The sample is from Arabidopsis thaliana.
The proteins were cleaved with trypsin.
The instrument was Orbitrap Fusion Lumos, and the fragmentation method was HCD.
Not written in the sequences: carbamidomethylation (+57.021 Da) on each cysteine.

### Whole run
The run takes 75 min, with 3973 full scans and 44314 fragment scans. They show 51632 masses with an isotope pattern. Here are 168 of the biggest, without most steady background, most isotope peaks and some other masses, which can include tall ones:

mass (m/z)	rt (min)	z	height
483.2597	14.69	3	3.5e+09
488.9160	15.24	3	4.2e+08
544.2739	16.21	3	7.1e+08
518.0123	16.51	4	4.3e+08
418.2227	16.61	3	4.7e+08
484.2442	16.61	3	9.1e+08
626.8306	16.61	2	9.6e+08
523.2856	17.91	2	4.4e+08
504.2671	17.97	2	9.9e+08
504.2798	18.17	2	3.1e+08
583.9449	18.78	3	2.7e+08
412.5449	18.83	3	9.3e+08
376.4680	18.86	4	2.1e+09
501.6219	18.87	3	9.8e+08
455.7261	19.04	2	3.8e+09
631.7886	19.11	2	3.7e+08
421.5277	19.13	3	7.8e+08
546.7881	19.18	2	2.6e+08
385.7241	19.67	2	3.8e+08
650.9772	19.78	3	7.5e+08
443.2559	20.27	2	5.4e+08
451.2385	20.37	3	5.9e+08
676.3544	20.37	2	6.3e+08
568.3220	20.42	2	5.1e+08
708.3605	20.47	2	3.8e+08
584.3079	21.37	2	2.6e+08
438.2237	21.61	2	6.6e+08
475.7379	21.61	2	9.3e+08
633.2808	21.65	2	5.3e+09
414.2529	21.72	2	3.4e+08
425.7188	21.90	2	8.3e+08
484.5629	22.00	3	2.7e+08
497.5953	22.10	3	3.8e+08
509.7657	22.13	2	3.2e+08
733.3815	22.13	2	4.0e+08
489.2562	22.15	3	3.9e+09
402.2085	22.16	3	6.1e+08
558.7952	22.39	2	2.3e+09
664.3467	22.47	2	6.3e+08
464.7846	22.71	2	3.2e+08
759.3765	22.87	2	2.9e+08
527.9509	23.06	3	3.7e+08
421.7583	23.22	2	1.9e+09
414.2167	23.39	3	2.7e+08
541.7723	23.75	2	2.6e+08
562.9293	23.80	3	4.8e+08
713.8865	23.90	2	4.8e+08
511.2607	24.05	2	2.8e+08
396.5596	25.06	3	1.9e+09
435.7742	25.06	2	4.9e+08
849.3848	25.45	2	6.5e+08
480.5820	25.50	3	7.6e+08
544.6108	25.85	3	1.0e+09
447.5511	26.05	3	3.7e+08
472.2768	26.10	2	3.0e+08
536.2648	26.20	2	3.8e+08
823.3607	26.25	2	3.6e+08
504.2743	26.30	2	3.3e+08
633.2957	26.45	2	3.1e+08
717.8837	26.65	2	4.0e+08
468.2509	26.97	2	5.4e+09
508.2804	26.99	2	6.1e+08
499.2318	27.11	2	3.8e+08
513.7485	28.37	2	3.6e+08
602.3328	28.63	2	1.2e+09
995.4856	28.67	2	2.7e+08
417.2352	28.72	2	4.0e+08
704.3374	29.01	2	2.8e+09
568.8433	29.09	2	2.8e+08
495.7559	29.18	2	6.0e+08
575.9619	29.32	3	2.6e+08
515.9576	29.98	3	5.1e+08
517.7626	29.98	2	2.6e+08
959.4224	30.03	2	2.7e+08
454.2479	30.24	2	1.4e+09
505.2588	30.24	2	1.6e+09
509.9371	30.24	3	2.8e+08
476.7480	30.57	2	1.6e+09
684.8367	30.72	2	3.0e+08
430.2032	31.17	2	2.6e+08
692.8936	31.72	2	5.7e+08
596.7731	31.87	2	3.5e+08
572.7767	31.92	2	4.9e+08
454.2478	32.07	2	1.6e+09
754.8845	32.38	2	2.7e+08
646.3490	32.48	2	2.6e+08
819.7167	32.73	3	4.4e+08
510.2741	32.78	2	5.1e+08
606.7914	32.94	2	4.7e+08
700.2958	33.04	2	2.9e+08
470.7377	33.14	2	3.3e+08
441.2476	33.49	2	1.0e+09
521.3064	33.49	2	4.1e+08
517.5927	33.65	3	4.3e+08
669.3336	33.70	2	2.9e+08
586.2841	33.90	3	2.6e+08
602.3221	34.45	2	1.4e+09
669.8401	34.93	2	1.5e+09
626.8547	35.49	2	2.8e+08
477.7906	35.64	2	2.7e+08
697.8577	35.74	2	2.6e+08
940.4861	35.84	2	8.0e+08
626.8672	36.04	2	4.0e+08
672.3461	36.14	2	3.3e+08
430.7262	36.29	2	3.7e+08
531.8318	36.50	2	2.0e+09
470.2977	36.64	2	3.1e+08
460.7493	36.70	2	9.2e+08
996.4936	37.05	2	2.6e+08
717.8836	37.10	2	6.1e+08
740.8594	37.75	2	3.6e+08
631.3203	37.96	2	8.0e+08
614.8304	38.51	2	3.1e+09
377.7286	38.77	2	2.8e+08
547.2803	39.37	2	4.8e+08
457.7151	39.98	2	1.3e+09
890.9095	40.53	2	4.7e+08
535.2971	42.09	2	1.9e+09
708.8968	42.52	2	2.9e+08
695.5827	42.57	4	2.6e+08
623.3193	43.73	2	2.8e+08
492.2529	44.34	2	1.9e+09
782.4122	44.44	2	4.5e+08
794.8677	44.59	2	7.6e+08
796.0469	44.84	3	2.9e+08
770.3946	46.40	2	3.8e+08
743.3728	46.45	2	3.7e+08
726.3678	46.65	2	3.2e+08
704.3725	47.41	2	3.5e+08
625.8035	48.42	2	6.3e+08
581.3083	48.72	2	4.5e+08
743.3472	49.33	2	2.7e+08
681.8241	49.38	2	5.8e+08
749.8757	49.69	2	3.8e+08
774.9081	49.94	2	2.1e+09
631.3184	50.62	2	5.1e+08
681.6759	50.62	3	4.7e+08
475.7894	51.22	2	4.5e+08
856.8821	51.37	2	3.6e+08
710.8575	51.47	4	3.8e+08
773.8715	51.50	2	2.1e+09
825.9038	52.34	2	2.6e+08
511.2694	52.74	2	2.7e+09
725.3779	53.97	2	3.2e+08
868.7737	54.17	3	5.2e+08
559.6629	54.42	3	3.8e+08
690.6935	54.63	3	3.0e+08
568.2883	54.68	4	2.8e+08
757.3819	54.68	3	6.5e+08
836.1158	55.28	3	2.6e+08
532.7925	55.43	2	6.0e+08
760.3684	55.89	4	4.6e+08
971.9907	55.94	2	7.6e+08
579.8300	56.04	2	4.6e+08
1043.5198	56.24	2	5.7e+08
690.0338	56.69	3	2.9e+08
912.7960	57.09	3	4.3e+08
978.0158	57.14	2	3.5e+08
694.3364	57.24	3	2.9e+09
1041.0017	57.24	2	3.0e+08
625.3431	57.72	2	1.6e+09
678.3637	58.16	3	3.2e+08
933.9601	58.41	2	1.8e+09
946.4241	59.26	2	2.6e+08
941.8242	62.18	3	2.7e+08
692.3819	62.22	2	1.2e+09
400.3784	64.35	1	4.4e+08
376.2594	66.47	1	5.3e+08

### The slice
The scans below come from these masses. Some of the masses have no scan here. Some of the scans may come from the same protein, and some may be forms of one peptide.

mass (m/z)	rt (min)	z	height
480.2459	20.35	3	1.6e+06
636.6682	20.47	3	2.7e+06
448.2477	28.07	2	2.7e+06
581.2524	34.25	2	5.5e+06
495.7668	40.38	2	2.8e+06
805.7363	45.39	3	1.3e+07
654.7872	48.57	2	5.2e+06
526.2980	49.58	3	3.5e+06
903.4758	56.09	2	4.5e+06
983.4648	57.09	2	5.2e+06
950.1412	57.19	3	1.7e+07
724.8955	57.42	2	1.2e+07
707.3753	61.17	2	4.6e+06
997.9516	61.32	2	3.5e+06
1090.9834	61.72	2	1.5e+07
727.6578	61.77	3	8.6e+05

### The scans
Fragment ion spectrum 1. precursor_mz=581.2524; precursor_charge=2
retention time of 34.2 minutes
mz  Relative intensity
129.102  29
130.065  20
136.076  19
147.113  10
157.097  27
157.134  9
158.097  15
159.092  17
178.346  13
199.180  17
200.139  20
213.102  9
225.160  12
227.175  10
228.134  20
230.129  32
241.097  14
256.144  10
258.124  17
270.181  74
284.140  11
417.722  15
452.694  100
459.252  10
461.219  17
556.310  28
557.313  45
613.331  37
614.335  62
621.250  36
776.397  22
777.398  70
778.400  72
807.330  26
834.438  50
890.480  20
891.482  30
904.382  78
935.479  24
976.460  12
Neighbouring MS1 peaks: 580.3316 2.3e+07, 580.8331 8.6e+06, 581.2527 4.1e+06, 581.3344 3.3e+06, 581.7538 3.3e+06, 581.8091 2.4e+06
Best candidate: WAPWCGPCK (99%)
Fragment matches: 147.113 = y1, 461.219 = y4, 621.250 = y5, 807.330 = y6, 904.382 = y7, 452.694 = y7++, 258.124 = b2, 129.102 = y1-H2O, 230.129 = a2, 159.092 = Imm-W

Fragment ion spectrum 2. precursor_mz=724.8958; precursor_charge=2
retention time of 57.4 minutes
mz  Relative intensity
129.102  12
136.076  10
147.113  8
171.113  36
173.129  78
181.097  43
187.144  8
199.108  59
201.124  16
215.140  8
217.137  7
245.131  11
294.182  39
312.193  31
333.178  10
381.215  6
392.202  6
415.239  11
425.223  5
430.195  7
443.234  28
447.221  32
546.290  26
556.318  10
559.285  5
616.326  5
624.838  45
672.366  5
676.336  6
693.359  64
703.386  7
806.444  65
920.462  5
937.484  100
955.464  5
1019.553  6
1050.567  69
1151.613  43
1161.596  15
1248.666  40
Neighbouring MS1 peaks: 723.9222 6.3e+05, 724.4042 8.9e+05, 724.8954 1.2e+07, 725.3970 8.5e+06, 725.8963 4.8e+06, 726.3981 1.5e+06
Best candidate: SIPTIMIFVNGEK (99%)
Fragment matches: 147.113 = y1, 333.178 = y3, 447.221 = y4, 546.290 = y5, 693.359 = y6, 806.444 = y7, 937.484 = y8, 1050.567 = y9, 1151.613 = y10, 1248.666 = y11, 624.838 = y11++, 201.124 = b2, 129.102 = y1-H2O, 430.195 = y4-NH3, 676.336 = y6-NH3, 920.462 = y8-NH3, 616.326 = y11-NH3++, 381.215 = b4-H2O, 173.129 = a2, 171.113 = internal PT-CO, 181.097 = internal PT-H2O, 187.144 = internal TI-CO, 199.108 = internal PT, 215.140 = internal TI, 217.137 = internal IM-CO, 245.131 = internal IM, 294.182 = internal IPT-H2O, 312.193 = internal IPT, 392.202 = internal MIF, 443.234 = internal PTIM, 556.318 = internal PTIMI, 703.386 = internal PTIMIF

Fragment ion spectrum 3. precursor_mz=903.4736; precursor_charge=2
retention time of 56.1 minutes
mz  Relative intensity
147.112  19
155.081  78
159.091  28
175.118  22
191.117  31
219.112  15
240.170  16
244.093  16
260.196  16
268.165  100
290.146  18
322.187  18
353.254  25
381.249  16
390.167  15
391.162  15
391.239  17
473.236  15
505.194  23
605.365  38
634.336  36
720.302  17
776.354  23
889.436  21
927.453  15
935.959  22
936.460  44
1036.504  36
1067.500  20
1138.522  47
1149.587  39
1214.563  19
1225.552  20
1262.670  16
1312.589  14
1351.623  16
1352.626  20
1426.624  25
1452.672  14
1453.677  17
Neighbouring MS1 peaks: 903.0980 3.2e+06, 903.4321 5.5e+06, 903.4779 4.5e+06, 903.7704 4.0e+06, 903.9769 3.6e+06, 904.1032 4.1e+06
Best candidate: STIGGQILFLSGQVDDR (90%)
Fragment matches: 175.118 = y1, 290.146 = y2, 776.354 = y7, 889.436 = y8, 1036.504 = y9, 1149.587 = y10, 1262.670 = y11
Likely also present: AFNEFLDPLAHTHFTTEGEVEFR (3+, m/z 903.10): 219.112 = b2, 322.187 = y2, 1067.500 = y9, 1214.563 = y10, 1351.623 = y11, 1452.672 = y12

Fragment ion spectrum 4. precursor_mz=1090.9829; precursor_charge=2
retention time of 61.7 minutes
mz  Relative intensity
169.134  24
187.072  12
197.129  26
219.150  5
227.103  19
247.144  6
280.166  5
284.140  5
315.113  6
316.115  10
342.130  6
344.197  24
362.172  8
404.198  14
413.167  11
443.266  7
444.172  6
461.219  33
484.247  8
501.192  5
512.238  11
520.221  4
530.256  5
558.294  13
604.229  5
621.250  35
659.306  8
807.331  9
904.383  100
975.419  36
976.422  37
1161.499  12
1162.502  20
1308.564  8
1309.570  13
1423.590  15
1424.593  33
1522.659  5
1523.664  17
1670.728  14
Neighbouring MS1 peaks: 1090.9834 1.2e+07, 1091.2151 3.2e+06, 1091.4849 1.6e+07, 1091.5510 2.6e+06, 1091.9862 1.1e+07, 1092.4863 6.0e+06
Relative to scan 1, this peptide measures about 1019.46 Da heavier. The peaks in common include scan 1's y4, y5, y6 and y7.
Best candidate: ADEPVFVDFWAPWCGPCK (99%)
Fragment matches: 404.198 = y3, 461.219 = y4, 621.250 = y5, 807.331 = y6, 904.383 = y7, 975.419 = y8, 1161.499 = y9, 1308.564 = y10, 1423.590 = y11, 1522.659 = y12, 187.072 = b2, 316.115 = b3, 413.167 = b4, 512.238 = b5, 659.306 = b6, 604.229 = y5-NH3, 169.134 = internal PV-CO, 197.129 = internal PV, 219.150 = internal VF-CO, 227.103 = internal EP, 247.144 = internal VF, 284.140 = internal PW, 315.113 = internal CGP, 342.130 = internal DEP, 344.197 = internal PVF, 362.172 = internal FVD, 443.266 = internal PVFV, 444.172 = internal PWC, 501.192 = internal PWCG, 520.221 = internal DFWA, 558.294 = internal PVFVD, 976.422 = y8 isotope

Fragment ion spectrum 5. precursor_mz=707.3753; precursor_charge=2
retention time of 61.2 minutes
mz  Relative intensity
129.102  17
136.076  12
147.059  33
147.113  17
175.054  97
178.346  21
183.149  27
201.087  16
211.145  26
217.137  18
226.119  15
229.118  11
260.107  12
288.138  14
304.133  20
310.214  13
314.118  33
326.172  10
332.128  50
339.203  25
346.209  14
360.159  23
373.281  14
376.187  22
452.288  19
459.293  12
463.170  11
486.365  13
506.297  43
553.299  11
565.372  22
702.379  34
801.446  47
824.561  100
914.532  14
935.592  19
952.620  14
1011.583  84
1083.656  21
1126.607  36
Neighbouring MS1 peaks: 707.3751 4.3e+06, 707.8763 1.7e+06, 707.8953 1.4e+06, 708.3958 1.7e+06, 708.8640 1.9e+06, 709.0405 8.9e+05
Best candidate: [Carbamyl]-MIDPIVNELAQK (85%)
Fragment matches: 147.113 = y1, 346.209 = y3, 459.293 = y4, 702.379 = y6, 801.446 = y7, 914.532 = y8, 1011.583 = y9, 506.297 = y9++, 1126.607 = y10, 175.054 = b1, 288.138 = b2, 129.102 = y1-H2O, 147.059 = a1, 183.149 = internal PI-CO, 211.145 = internal PI, 229.118 = internal ID, 310.214 = internal PIV, 326.172 = internal IDP, 553.299 = internal PIVNE

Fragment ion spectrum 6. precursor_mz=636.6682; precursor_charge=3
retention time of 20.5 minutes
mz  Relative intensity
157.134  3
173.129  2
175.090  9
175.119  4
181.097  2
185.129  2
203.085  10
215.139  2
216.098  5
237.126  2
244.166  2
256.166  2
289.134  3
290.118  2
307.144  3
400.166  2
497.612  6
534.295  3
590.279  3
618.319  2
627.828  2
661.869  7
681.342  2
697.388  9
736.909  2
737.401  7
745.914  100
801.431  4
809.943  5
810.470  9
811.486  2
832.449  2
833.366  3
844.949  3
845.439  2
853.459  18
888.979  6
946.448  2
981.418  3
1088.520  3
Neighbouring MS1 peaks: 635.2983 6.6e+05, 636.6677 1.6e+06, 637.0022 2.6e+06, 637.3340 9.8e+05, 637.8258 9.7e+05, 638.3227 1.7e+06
Best candidate: MASQPAGNNARPPTVQIR (90%)
Fragment matches: 175.119 = y1, 661.869 = y12++, 697.388 = y13++, 745.914 = y14++, 809.943 = y15++, 853.459 = y16++, 888.979 = y17++, 203.085 = b2, 290.118 = b3, 736.909 = y14-H2O++, 737.401 = y14-NH3++, 801.431 = y15-NH3++, 844.949 = y16-NH3++, 400.166 = b4-H2O, 175.090 = a2, 216.098 = internal SQ

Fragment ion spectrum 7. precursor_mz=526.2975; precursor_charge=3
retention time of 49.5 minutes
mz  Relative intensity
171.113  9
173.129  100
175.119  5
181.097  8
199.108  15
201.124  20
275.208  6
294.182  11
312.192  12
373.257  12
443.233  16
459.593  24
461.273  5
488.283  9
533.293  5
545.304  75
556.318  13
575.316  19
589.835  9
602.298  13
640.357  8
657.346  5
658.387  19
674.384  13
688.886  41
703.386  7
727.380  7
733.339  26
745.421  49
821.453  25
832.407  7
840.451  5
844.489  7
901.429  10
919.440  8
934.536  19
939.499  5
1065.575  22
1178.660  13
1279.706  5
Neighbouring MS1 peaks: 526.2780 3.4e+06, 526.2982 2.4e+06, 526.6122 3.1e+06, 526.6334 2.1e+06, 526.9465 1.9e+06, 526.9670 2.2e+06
Relative to scan 2, the neutral mass is about 128.09 Da heavier. Shared peaks include that scan's b2. Shifted by that mass: scan 2's y1 to 275.208 (y2 here), y3 to 461.273 (y4 here), y4 to 575.316 (y5 here), y5 to 674.384 (y6 here), y6 to 821.453 (y7 here).
Best candidate: SIPTIMIFVNGEKK (99%)
Fragment matches: 275.208 = y2, 461.273 = y4, 575.316 = y5, 674.384 = y6, 821.453 = y7, 934.536 = y8, 1065.575 = y9, 533.293 = y9++, 1178.660 = y10, 589.835 = y10++, 1279.706 = y11, 640.357 = y11++, 688.886 = y12++, 459.593 = y12+++, 745.421 = y13++, 201.124 = b2, 173.129 = a2, 171.113 = internal PT-CO, 181.097 = internal PT-H2O, 199.108 = internal PT, 294.182 = internal IPT-H2O, 312.192 = internal IPT, 443.233 = internal PTIM, 556.318 = internal PTIMI, 703.386 = internal PTIMIF
Likely also present: DKGMIGMVSIGDVVR (3+, m/z 526.28): 175.119 = y1, 373.257 = y3, 488.283 = y4, 545.304 = y5, 602.298 = b6, 658.387 = y6, 733.339 = b7, 832.407 = b8, 844.489 = y8, 919.440 = b9

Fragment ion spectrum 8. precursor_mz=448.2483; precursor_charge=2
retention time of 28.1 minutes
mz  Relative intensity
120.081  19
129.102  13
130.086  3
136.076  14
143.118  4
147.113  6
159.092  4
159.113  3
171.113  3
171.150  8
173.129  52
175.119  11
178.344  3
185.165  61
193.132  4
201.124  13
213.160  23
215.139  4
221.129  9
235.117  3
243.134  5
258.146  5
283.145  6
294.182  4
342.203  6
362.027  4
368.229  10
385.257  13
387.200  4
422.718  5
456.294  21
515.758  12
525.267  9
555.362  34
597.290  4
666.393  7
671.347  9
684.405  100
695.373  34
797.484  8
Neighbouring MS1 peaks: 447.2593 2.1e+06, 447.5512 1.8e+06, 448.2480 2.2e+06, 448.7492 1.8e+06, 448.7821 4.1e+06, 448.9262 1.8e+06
Best candidate: SLGLGSSFK (99%)
Fragment matches: 147.113 = y1, 294.182 = y2, 525.267 = y5, 695.373 = y7, 201.124 = b2, 258.146 = b3, 129.102 = y1-H2O, 130.086 = y1-NH3, 173.129 = a2, 120.081 = Imm-F
Likely also present: VIEVAPIR (2+, m/z 448.78): 175.119 = y1, 213.160 = b2, 342.203 = b3, 385.257 = y3, 456.294 = y4, 555.362 = y5, 684.405 = y6, 797.484 = y7

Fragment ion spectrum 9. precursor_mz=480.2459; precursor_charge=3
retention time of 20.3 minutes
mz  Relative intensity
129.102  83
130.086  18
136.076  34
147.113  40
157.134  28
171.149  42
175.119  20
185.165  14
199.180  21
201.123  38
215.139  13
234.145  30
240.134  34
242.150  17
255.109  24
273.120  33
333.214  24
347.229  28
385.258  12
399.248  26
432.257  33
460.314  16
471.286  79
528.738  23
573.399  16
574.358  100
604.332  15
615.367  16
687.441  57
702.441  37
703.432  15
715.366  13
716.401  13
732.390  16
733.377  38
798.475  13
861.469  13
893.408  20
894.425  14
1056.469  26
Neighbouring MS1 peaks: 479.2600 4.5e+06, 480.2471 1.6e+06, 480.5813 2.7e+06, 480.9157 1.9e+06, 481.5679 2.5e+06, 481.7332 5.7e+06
Best candidate: VVAIYCDEDKVK (90%)
Fragment matches: 147.113 = y1, 733.377 = y6, 893.408 = y7, 1056.469 = y8, 528.738 = y8++, 129.102 = y1-H2O, 130.086 = y1-NH3, 471.286 = y4-H2O, 715.366 = y6-H2O, 171.149 = a2, 136.076 = Imm-Y

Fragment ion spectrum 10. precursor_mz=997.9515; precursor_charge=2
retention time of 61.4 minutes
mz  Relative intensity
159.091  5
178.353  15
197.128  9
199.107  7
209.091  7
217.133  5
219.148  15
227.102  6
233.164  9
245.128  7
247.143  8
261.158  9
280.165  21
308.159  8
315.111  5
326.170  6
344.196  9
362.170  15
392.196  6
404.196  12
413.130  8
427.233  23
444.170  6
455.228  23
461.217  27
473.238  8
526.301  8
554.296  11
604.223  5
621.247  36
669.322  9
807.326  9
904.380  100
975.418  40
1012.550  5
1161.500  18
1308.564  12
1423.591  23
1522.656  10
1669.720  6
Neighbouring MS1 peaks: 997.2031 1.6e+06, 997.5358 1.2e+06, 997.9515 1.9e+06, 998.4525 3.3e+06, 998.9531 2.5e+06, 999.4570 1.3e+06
Relative to scan 4, the neutral mass is about 186.06 Da lighter. The peaks in common include scan 4's y5, y6, y7, y8, y9, y10, y11 and y12. Shifted by that mass: scan 4's b4 to 227.102 (b2 here), b5 to 326.170 (b3 here), b6 to 473.238 (b4 here).
Best candidate: EPVFVDFWAPWCGPCK (99%)
Fragment matches: 404.196 = y3, 461.217 = y4, 621.247 = y5, 807.326 = y6, 904.380 = y7, 975.418 = y8, 1161.500 = y9, 1308.564 = y10, 1423.591 = y11, 1522.656 = y12, 1669.720 = y13, 227.102 = b2, 326.170 = b3, 473.238 = b4, 604.223 = y5-NH3, 209.091 = b2-H2O, 308.159 = b3-H2O, 455.228 = b4-H2O, 554.296 = b5-H2O, 669.322 = b6-H2O, 199.107 = a2, 197.128 = internal PV, 219.148 = internal VF-CO, 247.143 = internal VF, 315.111 = internal CGP, 344.196 = internal PVF, 362.170 = internal FVD, 444.170 = internal PWC, 159.091 = Imm-W

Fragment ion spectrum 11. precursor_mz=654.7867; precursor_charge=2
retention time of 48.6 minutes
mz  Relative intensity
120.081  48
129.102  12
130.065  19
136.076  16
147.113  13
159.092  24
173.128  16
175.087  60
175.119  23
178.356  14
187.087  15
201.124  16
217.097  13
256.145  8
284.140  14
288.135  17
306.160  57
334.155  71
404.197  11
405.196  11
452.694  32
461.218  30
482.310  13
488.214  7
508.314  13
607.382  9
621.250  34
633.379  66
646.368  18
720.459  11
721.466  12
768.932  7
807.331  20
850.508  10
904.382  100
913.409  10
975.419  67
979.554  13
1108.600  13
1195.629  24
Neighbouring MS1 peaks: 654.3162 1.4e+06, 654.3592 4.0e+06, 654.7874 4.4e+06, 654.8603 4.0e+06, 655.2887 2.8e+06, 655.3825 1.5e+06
Relative to scan 1, this peptide measures about 147.07 Da heavier. The peaks in common include that scan's y1, y4, y5, y6, y7 and y7++. Moved by the same mass: scan 1's b2 to 405.196 (b3 here).
Best candidate: FWAPWCGPCK (99%)
Fragment matches: 147.113 = y1, 404.197 = y3, 461.218 = y4, 621.250 = y5, 807.331 = y6, 904.382 = y7, 452.694 = y7++, 975.419 = y8, 488.214 = y8++, 334.155 = b2, 405.196 = b3, 129.102 = y1-H2O, 306.160 = a2, 256.145 = internal PW-CO, 284.140 = internal PW, 120.081 = Imm-F, 159.092 = Imm-W

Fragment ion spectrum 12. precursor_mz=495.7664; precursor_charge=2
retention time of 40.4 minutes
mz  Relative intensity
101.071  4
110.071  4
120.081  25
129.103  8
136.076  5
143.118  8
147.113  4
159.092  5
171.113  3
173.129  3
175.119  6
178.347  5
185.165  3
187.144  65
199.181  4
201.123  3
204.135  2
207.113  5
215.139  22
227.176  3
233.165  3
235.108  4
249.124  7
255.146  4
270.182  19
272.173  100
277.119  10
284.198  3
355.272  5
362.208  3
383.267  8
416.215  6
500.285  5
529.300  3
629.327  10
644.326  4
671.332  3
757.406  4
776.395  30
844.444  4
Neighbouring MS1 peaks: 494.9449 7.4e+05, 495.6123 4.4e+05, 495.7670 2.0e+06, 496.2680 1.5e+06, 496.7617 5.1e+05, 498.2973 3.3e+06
Best candidate: TLFEIDPR (99%)
Fragment matches: 175.119 = y1, 272.173 = y2, 500.285 = y4, 629.327 = y5, 776.395 = y6, 215.139 = b2, 362.208 = b3, 255.146 = y2-NH3, 187.144 = a2, 249.124 = internal FE-CO, 277.119 = internal FE, 120.081 = Imm-F

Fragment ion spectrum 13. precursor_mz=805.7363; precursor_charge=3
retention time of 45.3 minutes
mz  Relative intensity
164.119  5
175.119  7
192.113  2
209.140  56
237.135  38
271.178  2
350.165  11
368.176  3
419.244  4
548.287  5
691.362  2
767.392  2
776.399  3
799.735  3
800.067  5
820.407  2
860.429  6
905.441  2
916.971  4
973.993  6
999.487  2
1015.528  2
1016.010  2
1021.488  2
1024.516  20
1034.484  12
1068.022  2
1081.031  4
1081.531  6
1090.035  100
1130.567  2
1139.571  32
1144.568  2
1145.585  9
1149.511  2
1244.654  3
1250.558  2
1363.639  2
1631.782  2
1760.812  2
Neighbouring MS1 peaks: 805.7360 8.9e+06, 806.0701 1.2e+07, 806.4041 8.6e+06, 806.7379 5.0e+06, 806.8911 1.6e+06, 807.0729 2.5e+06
Best candidate: no confident match

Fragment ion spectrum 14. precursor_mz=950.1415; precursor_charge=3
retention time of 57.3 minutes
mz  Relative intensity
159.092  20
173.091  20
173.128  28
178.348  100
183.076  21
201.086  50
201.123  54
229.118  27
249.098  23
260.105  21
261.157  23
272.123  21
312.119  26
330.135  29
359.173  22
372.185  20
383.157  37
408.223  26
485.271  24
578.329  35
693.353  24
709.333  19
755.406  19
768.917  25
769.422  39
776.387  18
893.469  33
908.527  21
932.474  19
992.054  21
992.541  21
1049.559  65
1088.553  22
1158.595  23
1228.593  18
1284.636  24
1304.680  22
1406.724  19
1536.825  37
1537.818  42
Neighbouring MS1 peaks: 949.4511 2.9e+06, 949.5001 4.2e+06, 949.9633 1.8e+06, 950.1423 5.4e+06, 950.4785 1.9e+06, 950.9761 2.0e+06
Best candidate: unidentified
Part of the spectrum fits: EAEAASLAEDAQQKADAVGVTVDGLFNK (3+, m/z 949.81): 201.086 = b2, 261.157 = y2, 408.223 = y3, 578.329 = y5, 693.353 = y6, 893.469 = y8, 992.541 = y9, 1049.559 = y10

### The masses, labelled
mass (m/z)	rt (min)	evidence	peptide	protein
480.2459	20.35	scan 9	VVAIYCDEDKVK	T10F20.8 protein (Q9LMS7)
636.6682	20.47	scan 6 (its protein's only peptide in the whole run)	MASQPAGNNARPPTVQIR	RABD2A (rests on one peptide)
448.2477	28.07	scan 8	SLGLGSSFK	RP1
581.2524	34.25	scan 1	WAPWCGPCK	At1g03680 (or a close relative)
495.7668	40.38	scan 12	TLFEIDPR	RP1
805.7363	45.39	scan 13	unassigned	-
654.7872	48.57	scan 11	FWAPWCGPCK	At1g03680 (or a close relative)
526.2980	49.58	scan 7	SIPTIMIFVNGEKK	At1g03680
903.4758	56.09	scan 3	STIGGQILFLSGQVDDR	T10F20.8 protein (Q9LMS7)
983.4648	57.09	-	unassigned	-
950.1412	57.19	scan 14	unassigned	-
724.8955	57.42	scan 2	SIPTIMIFVNGEK	At1g03680
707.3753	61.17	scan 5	[Carbamyl]-MIDPIVNELAQK	At1g03680
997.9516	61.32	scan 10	EPVFVDFWAPWCGPCK	At1g03680
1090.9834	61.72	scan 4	ADEPVFVDFWAPWCGPCK	At1g03680
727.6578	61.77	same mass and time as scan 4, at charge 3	ADEPVFVDFWAPWCGPCK	At1g03680

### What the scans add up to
- Scans 1, 2, 4, 5, 7, 10 and 11: 7 peptides of Thioredoxin M1, chloroplastic (At1g03680, O48737). These scans cover residues 91-120 and 146-159 of its 179 residues. 2 of the peptides could also come from a close relative.
- Scans 3 and 9: 2 peptides of T10F20.8 protein (At1g18070, Q9LMS7). These scans cover residues 115-131 and 383-394 of its 543 residues.
- Scans 8 and 12: 2 peptides of Pyruvate, phosphate dikinase regulatory protein 1, chloroplastic (RP1, O49562). These scans cover residues 303-310 and 332-340 of its 403 residues.